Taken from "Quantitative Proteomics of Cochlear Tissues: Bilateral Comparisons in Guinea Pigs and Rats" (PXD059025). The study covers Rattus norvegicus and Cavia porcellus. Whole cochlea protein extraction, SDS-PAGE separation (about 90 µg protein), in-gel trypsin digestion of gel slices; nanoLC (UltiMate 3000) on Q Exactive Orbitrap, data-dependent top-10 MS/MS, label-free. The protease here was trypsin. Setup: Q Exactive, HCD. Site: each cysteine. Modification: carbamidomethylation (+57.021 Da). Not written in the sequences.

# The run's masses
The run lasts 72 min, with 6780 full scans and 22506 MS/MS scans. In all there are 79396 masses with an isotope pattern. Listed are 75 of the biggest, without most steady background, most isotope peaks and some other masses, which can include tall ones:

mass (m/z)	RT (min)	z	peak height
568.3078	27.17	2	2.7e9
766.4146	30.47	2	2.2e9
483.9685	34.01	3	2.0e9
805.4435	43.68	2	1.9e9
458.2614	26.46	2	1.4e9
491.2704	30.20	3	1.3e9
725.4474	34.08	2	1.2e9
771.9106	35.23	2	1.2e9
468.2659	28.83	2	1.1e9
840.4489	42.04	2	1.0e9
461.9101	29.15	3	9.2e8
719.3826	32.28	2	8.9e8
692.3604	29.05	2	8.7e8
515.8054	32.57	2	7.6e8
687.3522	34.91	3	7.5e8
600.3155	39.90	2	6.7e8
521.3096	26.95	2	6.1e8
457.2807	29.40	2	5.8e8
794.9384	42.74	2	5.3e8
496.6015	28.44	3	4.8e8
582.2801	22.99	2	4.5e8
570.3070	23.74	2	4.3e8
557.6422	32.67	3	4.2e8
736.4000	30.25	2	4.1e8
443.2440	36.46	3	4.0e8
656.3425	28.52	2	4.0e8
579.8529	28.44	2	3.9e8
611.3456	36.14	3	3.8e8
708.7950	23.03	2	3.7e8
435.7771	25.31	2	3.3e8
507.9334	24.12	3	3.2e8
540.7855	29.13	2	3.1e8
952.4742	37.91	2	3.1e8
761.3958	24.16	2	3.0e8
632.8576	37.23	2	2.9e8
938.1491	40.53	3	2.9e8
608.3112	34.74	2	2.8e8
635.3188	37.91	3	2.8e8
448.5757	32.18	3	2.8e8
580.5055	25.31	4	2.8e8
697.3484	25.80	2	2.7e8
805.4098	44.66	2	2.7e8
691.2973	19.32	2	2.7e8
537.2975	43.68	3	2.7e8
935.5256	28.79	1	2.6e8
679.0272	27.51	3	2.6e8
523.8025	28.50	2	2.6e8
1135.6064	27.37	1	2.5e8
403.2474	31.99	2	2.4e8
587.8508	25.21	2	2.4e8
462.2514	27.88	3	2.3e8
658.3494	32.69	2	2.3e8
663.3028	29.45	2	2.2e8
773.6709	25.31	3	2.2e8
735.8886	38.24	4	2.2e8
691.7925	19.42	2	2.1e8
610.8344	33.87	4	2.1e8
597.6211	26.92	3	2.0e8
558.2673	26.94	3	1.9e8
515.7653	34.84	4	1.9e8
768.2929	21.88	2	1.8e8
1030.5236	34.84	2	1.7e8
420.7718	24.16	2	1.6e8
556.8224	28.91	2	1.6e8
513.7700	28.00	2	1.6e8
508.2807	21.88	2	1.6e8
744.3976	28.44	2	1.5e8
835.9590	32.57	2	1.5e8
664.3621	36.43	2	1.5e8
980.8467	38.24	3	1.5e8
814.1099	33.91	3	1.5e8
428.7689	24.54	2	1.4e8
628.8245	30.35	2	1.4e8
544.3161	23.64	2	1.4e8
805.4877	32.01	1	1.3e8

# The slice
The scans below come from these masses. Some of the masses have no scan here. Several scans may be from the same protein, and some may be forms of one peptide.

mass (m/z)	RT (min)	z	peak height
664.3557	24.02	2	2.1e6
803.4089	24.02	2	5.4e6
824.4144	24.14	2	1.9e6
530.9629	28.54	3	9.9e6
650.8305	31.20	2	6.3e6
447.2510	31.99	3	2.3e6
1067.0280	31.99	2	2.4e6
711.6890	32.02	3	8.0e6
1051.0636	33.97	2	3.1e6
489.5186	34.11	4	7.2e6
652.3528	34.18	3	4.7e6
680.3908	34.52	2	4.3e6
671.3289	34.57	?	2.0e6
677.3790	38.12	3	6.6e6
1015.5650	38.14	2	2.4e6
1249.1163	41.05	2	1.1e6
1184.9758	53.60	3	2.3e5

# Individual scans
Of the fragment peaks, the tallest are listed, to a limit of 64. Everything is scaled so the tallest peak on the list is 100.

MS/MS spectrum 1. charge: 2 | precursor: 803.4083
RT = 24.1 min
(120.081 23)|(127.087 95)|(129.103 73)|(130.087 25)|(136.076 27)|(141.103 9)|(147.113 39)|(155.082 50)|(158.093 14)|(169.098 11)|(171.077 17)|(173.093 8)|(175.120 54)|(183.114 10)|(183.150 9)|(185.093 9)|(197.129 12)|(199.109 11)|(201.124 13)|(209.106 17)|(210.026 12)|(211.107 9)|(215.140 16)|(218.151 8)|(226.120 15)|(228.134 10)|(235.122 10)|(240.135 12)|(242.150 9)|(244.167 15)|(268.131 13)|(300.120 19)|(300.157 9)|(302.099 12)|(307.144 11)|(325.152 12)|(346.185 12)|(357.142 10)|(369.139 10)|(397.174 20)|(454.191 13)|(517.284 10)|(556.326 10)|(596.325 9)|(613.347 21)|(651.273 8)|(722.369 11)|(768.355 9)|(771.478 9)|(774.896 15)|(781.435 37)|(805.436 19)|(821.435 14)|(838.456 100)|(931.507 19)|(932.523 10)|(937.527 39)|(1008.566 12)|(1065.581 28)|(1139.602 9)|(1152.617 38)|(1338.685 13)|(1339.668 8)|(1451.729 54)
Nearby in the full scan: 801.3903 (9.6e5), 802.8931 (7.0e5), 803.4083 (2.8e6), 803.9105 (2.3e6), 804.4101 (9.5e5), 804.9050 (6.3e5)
Annotated peaks:
y1 +R: 175.12
y3 +GN: 346.19
y5 +PI: 556.33
y6 +G: 613.35
y8 +PA: 781.44
y9 +G: 838.46
y10 +V: 937.53
y11 +A: 1008.57
y12 +G: 1065.58
y13 +S: 1152.62
y15 +GE: 1338.69
y16 +P[+15.9949]: 1451.73
y17++ +P: 774.90
b2 +GP: 155.08
b3 +P[+15.9949]: 268.13
b4 +G: 325.15
b5 +E: 454.19
b9: 768.36
y1-NH3: 158.09
y9-NH3: 821.44
b4-H2O: 307.14
b8-H2O: 651.27
a2: 127.09
a3: 240.14
PA-CO internal: 141.10
PA internal: 169.10
P[+15.9949]G internal: 171.08
PP[+15.9949]-CO internal: 183.11
PP[+15.9949] internal: 211.11
GPA internal: 226.12
GAV internal: 228.13
P[+15.9949]GE internal: 300.12
PP[+15.9949]GE internal: 397.17
Peptide: GPP[+15.9949]GESGAVGPAGPIGNR
Confidence: high
Not ruled out: -

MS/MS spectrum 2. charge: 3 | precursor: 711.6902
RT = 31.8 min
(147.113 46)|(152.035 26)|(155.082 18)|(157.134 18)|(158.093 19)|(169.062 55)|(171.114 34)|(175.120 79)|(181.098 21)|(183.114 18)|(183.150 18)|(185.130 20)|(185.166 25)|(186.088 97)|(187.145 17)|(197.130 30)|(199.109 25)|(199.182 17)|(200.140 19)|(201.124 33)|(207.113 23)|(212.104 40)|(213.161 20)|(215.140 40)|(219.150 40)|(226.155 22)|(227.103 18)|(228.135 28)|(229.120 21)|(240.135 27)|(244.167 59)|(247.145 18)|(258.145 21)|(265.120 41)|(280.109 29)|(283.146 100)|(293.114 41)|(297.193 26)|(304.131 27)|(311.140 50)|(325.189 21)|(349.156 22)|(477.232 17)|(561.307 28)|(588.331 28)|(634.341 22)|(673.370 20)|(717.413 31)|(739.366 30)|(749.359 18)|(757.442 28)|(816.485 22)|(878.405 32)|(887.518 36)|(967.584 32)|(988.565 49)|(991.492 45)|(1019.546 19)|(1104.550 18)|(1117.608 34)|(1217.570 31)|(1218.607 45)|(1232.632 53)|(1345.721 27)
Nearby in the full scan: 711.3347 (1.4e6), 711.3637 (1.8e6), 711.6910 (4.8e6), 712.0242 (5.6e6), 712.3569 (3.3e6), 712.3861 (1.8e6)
Annotated peaks:
y1 +K: 147.11
y2 +P: 244.17
y5 +PGY: 561.31
y6 +R: 717.41
y7 +V: 816.49
y8 +A: 887.52
y9 +T: 988.57
y10 +E: 1117.61
y11 +D: 1232.63
y12 +L: 1345.72
y12++: 673.37
b2 +GQ: 186.09
b3 +Y: 349.16
y2-H2O: 226.16
b2-NH3: 169.06
a2: 158.09
Peptide: GQYFYELDETAVRPGYPK
Confidence: very high
Not ruled out: -

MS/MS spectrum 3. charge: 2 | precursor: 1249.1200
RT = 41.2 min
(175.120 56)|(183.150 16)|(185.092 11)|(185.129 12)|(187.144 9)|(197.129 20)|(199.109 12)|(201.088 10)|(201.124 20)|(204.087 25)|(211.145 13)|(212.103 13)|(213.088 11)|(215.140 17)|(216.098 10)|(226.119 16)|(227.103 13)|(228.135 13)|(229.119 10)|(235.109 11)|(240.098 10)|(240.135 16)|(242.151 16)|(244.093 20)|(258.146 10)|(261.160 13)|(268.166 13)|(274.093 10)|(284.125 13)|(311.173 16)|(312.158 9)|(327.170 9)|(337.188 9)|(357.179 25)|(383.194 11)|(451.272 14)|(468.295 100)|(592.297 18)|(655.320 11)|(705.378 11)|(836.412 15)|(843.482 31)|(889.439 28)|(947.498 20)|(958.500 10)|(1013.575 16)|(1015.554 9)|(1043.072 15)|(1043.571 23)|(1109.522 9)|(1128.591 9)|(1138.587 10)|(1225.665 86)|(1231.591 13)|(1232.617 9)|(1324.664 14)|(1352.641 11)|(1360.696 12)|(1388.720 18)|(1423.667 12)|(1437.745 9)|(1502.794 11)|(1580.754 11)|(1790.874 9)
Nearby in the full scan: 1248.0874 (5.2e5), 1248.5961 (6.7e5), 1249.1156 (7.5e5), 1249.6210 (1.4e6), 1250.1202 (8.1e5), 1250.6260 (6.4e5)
Annotated peaks:
y1 +R: 175.12
y4 +PPV: 468.30
y7 +FVE: 843.48
y8 +D: 958.50
y10 +GL: 1128.59
y11 +P: 1225.67
y12 +Y: 1388.72
y15 +CEL: 1790.87
b3 +LGS: 258.15
y4-NH3: 451.27
b3-H2O: 240.14
PGL internal: 268.17
PGLD internal: 383.19
Peptide: LGSFSQSCELYPGLDFVEPPVR
Confidence: high
Not ruled out: -

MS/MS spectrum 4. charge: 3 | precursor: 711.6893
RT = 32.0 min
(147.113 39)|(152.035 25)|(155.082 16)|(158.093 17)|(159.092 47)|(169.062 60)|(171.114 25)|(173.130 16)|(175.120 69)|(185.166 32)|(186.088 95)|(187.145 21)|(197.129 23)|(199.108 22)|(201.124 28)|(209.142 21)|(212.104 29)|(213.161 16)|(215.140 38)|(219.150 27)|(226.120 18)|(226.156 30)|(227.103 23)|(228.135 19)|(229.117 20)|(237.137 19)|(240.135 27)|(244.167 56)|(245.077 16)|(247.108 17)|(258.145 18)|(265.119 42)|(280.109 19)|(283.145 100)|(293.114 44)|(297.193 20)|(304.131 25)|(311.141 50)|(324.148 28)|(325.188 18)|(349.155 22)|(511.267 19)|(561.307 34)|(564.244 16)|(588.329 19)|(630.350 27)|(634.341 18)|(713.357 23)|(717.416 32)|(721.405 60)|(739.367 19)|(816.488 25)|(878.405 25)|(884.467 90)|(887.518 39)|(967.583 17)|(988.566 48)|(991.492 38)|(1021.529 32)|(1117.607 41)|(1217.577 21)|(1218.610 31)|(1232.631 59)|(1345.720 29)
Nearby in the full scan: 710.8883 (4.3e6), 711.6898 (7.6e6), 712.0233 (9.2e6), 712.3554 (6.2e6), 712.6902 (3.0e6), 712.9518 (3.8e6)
The same precursor as scan 2 and at about the same time. Shared peaks include scan 2's y5, y6, y7, y8, y9, y10, y11 and y12.
Annotated peaks:
y1 +K: 147.11
y2 +P: 244.17
y5 +PGY: 561.31
y6 +R: 717.42
y7 +V: 816.49
y8 +A: 887.52
y9 +T: 988.57
y10 +E: 1117.61
y11 +D: 1232.63
y12 +L: 1345.72
b2 +GQ: 186.09
b3 +Y: 349.16
y2-H2O: 226.16
b2-NH3: 169.06
a2: 158.09
Peptide: GQYFYELDETAVRPGYPK
Confidence: very high
Not ruled out: -

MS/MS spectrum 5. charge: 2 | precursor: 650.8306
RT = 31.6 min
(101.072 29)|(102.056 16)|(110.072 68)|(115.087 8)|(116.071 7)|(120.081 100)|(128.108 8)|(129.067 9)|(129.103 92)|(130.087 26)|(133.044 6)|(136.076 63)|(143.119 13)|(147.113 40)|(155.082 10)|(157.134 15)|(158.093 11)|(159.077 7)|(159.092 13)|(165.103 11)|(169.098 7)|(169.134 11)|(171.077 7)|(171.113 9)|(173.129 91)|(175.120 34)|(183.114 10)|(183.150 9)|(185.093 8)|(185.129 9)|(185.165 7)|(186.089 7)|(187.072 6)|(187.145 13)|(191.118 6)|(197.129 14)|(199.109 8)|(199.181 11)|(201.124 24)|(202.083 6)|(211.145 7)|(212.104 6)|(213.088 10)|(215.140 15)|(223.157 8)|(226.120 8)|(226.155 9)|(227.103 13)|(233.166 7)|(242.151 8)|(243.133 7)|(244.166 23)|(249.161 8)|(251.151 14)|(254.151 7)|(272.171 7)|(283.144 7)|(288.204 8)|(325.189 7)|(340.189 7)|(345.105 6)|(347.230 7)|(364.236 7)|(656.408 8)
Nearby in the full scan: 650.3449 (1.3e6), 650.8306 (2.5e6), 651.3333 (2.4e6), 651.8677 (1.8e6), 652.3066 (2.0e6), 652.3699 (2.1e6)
Annotated peaks:
y1 +K: 147.11
y3 +SL: 347.23
b2 +TV: 201.12
y1-H2O: 129.10
y1-NH3: 130.09
b2-H2O: 183.11
a2: 173.13
NDD internal: 345.11
imm F: 120.08
imm Y: 136.08
Peptide: TVNDDVFYSLK
Confidence: high
Not ruled out: -

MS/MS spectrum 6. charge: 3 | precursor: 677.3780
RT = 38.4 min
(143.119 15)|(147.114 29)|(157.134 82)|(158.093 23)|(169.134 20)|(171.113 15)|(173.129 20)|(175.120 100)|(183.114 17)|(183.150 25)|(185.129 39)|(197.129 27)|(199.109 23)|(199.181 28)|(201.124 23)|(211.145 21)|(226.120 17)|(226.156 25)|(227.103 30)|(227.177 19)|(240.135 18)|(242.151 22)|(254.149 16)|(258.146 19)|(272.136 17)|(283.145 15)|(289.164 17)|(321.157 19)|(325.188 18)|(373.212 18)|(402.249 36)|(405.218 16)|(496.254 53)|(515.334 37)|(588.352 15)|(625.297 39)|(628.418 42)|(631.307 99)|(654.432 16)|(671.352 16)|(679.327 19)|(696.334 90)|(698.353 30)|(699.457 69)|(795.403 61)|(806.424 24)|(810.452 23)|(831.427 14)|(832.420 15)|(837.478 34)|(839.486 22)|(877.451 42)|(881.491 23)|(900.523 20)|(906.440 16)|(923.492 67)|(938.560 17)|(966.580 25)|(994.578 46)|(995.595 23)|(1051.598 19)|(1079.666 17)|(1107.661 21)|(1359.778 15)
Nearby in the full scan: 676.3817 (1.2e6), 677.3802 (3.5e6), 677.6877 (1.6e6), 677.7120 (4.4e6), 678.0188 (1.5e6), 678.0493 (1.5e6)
Annotated peaks:
y1 +R: 175.12
y4 +SAY: 496.25
y5 +E: 625.30
y6 +A: 696.33
y7 +V: 795.40
y12: 1359.78
y15++ +SAR: 837.48
y17++ +GD: 923.49
b2 +AL: 185.13
b3 +G: 242.15
b7: 671.35
b9 +PI: 881.49
b10 +L: 994.58
b11 +L: 1107.66
y1-NH3: 158.09
y2-NH3: 321.16
y8-NH3: 906.44
a2: 157.13
a10: 966.58
a11: 1079.67
LG-CO internal: 143.12
LG internal: 171.11
PI-CO internal: 183.15
IL-CO internal: 199.18
PI internal: 211.15
IL internal: 227.18
Peptide: ALGDSARPILLQVAESAYR
Confidence: very high
Not ruled out: -

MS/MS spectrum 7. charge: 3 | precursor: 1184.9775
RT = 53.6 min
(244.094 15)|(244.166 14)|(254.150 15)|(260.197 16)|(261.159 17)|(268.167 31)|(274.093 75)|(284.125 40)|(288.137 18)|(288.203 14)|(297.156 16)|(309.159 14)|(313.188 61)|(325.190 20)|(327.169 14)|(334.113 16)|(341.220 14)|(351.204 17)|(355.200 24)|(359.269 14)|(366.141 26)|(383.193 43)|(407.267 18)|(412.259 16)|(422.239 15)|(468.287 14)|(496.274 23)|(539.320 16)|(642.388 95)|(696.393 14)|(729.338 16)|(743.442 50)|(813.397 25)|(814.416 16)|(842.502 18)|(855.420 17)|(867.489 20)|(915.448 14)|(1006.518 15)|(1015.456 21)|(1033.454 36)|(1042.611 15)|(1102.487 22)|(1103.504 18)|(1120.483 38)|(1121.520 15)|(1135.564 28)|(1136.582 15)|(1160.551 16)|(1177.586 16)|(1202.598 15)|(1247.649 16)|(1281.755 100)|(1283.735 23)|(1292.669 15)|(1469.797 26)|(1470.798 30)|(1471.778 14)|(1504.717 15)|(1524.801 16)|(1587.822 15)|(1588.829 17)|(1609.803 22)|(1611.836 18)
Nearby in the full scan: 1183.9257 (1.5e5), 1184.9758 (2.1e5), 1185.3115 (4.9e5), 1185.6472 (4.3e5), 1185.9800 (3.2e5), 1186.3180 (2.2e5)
Annotated peaks:
y2 +IK: 260.20
y3 +V: 359.27
y6 +PAD: 642.39
y7 +T: 743.44
y8 +V: 842.50
y10 +SL: 1042.61
y13 +PAA: 1281.76
y15 +GM: 1469.80
y33++: 1588.83
b10: 1033.45
b11 +S: 1120.48
b3-H2O: 288.14
b10-H2O: 1015.46
b11-H2O: 1102.49
PAD internal: 284.13
LAGA internal: 313.19
PAAS internal: 327.17
ISPG internal: 355.20
PADV internal: 383.19
PADVI internal: 496.27
PAASLV internal: 539.32
y15 13C: 1470.80
Peptide: ASFANEDGQISPGSLLLAGAIAGMPAASLVTPADVIK
Confidence: high
Not ruled out: -

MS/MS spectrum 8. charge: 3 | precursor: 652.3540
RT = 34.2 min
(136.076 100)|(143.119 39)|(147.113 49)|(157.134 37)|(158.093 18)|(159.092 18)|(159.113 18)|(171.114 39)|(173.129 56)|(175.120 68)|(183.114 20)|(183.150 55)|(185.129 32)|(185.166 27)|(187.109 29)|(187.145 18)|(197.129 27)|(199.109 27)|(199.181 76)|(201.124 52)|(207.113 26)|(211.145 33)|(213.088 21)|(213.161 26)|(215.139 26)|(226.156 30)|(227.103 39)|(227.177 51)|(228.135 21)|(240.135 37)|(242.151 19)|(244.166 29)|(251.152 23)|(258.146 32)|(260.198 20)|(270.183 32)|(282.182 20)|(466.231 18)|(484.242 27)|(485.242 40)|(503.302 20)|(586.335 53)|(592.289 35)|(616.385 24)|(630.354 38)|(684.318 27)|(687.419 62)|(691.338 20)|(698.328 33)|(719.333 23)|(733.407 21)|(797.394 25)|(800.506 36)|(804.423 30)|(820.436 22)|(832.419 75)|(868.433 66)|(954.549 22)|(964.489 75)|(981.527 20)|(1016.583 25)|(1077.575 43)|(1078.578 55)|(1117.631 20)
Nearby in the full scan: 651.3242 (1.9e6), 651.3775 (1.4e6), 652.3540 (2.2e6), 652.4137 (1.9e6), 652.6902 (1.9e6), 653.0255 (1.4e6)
Annotated peaks:
y1 +K: 147.11
b2 +IS: 201.12
b2-H2O: 183.11
b3-H2O: 282.18
b5-H2O: 484.24
b16-NH3++: 832.42
a2: 173.13
Peptide: ISVDSSELQEALAHSLKK
Confidence: low
Not ruled out: -

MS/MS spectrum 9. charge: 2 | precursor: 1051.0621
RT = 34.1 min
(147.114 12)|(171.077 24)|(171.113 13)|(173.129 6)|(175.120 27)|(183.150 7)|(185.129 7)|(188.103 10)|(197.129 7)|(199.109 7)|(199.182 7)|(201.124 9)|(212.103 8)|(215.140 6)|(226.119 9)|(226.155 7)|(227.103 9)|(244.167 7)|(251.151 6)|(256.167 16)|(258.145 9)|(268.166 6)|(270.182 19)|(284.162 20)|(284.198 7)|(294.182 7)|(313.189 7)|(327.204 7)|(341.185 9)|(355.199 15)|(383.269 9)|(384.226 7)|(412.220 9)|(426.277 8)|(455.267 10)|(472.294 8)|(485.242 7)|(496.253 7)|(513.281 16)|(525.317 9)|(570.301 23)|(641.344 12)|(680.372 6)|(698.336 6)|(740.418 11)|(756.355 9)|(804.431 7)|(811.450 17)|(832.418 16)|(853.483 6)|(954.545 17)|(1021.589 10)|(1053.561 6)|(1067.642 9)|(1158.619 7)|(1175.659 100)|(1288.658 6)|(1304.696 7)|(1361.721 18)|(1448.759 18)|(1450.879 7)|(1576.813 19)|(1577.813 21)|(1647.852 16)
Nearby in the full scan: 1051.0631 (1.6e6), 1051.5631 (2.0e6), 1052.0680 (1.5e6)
Annotated peaks:
y1 +R: 175.12
y5: 513.28
y6 +G: 570.30
y7 +A: 641.34
y9 +GL: 811.45
y11 +PL: 1021.59
y13 +PG: 1175.66
y14 +E: 1304.70
y15 +G: 1361.72
y16 +S: 1448.76
y18 +GA: 1576.81
y19 +A: 1647.85
b2 +GL: 171.11
b3 +P[+15.9949]: 284.16
b4 +G: 341.19
y5-NH3: 496.25
a3: 256.17
a4: 313.19
P[+15.9949]G internal: 171.08
IA internal: 185.13
EP-CO internal: 199.11
AGP internal: 226.12
EP internal: 227.10
GPL internal: 268.17
LGL internal: 284.20
P[+15.9949]GIA internal: 355.20
P[+15.9949]GIAG internal: 412.22
y18 13C: 1577.81
Peptide: GLP[+15.9949]GIAGASGEPGPLGLAGPP[+15.9949]GAR
Confidence: moderate
Not ruled out: -

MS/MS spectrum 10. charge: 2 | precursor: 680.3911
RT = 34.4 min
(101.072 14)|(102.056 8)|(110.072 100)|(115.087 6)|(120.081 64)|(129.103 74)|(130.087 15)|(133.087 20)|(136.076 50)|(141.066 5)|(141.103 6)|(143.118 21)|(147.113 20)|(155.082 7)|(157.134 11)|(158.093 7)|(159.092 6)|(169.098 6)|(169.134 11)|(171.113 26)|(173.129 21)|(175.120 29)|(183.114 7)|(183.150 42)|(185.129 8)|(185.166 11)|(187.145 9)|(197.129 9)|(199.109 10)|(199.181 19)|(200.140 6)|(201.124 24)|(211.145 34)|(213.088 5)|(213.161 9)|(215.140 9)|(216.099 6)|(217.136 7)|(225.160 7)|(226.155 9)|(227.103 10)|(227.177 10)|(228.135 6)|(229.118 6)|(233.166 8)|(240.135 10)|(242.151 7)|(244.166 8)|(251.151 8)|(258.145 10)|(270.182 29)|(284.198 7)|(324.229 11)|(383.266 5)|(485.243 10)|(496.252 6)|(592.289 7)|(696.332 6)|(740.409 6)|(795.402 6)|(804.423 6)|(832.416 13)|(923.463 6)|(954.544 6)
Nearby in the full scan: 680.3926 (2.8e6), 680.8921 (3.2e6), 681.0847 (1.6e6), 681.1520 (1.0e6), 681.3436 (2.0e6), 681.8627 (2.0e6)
Relative to scan 6, this peptide measures about 670.34 Da lighter. Shared peaks include scan 6's y1, y4, y6 and y7. Moved by the same mass: scan 6's b9 to 211.15 (b2 here), b10 to 324.23 (b3 here).
Annotated peaks:
y1 +R: 175.12
y4 +SAY: 496.25
y6 +AE: 696.33
y7 +V: 795.40
y8 +Q: 923.46
b2 +PI: 211.15
b3 +L: 324.23
y1-NH3: 158.09
a2: 183.15
imm Q: 101.07
imm E: 102.06
imm Y: 136.08
Peptide: PILLQVAESAYR
Confidence: high
Not ruled out: -

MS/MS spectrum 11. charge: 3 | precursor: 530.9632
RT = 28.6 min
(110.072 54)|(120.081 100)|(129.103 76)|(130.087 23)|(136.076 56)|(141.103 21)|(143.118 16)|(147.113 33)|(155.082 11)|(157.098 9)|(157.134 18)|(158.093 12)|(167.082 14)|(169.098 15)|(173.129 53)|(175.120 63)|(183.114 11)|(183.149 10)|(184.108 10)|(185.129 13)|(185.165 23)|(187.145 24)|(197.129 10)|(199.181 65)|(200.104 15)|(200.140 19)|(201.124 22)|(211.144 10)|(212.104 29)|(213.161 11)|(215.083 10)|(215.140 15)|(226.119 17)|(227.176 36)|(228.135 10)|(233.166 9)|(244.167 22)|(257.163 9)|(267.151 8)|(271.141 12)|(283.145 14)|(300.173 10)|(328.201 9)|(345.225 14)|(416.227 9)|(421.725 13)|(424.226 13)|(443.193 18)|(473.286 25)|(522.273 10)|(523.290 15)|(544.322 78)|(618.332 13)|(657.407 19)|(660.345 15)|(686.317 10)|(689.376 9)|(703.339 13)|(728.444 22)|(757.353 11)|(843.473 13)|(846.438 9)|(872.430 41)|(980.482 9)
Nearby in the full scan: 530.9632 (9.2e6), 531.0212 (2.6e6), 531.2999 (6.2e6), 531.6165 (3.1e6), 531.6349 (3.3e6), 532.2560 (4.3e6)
Annotated peaks:
y1 +K: 147.11
y5: 523.29
y6 +H: 660.35
y8 +PD: 872.43
b2 +II: 227.18
y1-H2O: 129.10
y1-NH3: 130.09
a2: 199.18
imm H: 110.07
imm Y: 136.08
Peptide: IILPAPNPDHVGGYK
Confidence: high
Not ruled out: -

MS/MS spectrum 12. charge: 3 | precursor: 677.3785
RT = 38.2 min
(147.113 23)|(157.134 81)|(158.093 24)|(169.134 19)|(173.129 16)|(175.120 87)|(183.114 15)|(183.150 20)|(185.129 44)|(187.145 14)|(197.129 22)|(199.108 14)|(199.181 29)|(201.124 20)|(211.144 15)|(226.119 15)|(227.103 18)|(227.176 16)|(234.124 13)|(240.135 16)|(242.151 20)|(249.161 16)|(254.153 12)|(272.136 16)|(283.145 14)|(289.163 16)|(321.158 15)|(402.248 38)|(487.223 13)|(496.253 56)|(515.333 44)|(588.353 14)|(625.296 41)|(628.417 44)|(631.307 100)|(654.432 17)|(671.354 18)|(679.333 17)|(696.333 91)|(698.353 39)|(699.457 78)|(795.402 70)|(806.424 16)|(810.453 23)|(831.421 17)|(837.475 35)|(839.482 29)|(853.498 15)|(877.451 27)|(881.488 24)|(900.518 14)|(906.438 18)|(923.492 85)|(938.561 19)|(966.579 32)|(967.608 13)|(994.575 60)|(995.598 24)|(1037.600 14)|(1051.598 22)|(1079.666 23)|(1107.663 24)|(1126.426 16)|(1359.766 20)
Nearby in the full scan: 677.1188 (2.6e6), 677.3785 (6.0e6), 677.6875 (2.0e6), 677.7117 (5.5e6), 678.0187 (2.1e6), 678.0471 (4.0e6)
The same precursor as scan 6 and at about the same time. Shared peaks include that scan's y1, y4, y5, y6, y7, y12, y15++ and y17++.
Annotated peaks:
y1 +R: 175.12
y4 +SAY: 496.25
y5 +E: 625.30
y6 +A: 696.33
y7 +V: 795.40
y12: 1359.77
y15++ +SAR: 837.48
y17++ +GD: 923.49
b2 +AL: 185.13
b3 +G: 242.15
b7: 671.35
b9 +PI: 881.49
b10 +L: 994.58
b11 +L: 1107.66
y1-NH3: 158.09
y2-NH3: 321.16
y8-NH3: 906.44
a2: 157.13
a9: 853.50
a10: 966.58
a11: 1079.67
PI-CO internal: 183.15
IL-CO internal: 199.18
PI internal: 211.14
IL internal: 227.18
Peptide: ALGDSARPILLQVAESAYR
Confidence: very high
Not ruled out: -

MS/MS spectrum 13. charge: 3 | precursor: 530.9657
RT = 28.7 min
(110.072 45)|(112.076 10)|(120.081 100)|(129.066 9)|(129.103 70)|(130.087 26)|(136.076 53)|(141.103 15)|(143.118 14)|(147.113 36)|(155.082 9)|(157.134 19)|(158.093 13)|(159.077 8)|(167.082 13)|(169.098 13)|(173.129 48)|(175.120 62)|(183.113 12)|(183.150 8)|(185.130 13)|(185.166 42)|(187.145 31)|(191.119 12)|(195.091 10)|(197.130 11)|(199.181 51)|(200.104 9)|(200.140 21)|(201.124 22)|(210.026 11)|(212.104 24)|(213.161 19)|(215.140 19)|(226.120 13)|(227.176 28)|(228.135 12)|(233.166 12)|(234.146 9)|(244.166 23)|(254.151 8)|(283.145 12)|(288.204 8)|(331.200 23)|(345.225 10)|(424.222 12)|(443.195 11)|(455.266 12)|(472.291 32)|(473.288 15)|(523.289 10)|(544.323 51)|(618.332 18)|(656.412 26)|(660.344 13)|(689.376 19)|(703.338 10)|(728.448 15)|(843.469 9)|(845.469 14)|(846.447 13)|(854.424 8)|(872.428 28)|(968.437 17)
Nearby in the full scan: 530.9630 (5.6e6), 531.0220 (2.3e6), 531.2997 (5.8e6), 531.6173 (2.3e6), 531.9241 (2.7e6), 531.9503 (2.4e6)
Same precursor as scan 11 and at about the same time. The peaks in common include that scan's b2, y1, y5, y6 and y8.
Annotated peaks:
y1 +K: 147.11
y4 +GGY: 424.22
y5 +V: 523.29
y6 +H: 660.34
y8 +PD: 872.43
b2 +II: 227.18
y1-H2O: 129.10
y1-NH3: 130.09
y8-H2O: 854.42
a2: 199.18
imm H: 110.07
imm Y: 136.08
Peptide: IILPAPNPDHVGGYK
Confidence: high
Not ruled out: -

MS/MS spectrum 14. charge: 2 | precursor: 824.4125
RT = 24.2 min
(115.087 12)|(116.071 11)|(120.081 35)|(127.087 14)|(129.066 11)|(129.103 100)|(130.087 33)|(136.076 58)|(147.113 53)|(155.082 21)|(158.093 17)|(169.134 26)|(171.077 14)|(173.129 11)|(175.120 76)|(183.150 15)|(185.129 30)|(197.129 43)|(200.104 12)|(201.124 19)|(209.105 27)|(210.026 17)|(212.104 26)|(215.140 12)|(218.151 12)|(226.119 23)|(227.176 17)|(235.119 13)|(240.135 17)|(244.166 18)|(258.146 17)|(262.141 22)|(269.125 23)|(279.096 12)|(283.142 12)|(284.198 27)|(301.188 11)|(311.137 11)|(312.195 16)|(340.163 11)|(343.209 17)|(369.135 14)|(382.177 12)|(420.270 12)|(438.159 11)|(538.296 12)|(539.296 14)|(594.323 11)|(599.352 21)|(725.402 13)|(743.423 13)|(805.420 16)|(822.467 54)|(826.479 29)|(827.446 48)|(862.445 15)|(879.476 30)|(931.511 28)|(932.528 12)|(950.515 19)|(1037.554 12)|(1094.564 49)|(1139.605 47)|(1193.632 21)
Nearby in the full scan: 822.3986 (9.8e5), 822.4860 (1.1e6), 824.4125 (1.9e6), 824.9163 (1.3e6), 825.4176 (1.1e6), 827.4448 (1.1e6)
Annotated peaks:
y1 +R: 175.12
y7: 725.40
y9 +GP: 879.48
y10 +A: 950.52
y11 +S: 1037.55
y12 +G: 1094.56
y13 +V: 1193.63
b2 +GP: 155.08
b3 +N: 269.13
y1-NH3: 158.09
y5-NH3: 538.30
y8-NH3: 805.42
y9-NH3: 862.45
b5-NH3: 438.16
a2: 127.09
AGP internal: 226.12
Peptide: GPNGEVGSAGPP[+15.9949]GPP[+15.9949]GLR
Confidence: moderate
Not ruled out: -

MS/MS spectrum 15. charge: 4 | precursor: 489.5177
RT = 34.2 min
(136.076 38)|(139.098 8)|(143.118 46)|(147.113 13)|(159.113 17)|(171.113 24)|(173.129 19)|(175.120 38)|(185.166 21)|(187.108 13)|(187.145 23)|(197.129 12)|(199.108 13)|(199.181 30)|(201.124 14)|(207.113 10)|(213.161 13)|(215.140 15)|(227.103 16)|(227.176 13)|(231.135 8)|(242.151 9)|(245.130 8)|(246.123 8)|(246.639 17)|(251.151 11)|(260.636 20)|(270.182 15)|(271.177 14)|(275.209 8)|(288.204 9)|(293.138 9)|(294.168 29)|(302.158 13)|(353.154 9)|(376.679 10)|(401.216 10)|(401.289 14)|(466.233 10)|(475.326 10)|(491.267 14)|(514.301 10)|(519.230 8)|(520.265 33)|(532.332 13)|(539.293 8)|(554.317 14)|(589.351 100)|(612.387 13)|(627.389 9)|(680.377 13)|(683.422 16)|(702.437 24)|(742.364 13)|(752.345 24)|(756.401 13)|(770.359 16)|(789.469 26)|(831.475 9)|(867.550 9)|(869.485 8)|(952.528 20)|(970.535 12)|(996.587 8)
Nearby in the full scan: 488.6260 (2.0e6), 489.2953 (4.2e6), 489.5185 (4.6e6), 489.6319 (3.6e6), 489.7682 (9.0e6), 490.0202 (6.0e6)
Annotated peaks:
y1 +K: 147.11
y2 +K: 275.21
y4 +SL: 475.33
y4+++: 159.11
y5 +H: 612.39
y6 +A: 683.42
y8 +AL: 867.55
y9 +E: 996.59
b2 +IS: 201.12
y10-NH3++: 554.32
a2: 173.13
Peptide: ISVDSSELQEALAHSLKK
Confidence: high
Not ruled out: -

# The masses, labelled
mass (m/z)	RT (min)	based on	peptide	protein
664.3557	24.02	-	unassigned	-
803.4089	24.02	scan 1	GPP[+15.9949]GESGAVGPAGPIGNR	COL1A2
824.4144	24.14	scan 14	GPNGEVGSAGPP[+15.9949]GPP[+15.9949]GLR (uncertain)	COL1A2, if the peptide is right
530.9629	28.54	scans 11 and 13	IILPAPNPDHVGGYK	SLC25A13
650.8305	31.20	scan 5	TVNDDVFYSLK	KNG1
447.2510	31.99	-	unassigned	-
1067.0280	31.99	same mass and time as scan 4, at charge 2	GQYFYELDETAVRPGYPK	VTN
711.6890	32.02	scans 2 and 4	GQYFYELDETAVRPGYPK	VTN
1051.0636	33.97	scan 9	GLP[+15.9949]GIAGASGEPGPLGLAGPP[+15.9949]GAR (uncertain)	COL1A2, if the peptide is right
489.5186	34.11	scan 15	ISVDSSELQEALAHSLKK	KNG1
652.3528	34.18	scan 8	ISVDSSELQEALAHSLKK (uncertain)	KNG1, if the peptide is right
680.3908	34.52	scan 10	PILLQVAESAYR	SLC25A13
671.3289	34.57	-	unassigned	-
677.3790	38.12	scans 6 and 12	ALGDSARPILLQVAESAYR	SLC25A13
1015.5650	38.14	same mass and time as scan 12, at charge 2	ALGDSARPILLQVAESAYR	SLC25A13
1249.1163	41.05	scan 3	LGSFSQSCELYPGLDFVEPPVR	KNG1
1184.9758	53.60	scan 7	ASFANEDGQISPGSLLLAGAIAGMPAASLVTPADVIK	SLC25A13

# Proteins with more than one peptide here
- Scans 3, 5 and 15: 3 peptides of Kininogen 1 (KNG1, H0VM59). These scans cover residues 65-75, 241-262 and 271-288 of its 625 residues. Scan 8 may belong here too.
- Scans 6, 7, 10, 11, 12 and 13: 4 peptides of Electrogenic aspartate/glutamate antiporter SLC25A13, mitochondrial (SLC25A13, A0A286XNQ1). These scans cover residues 313-331, 509-545 and 627-641 of its 678 residues.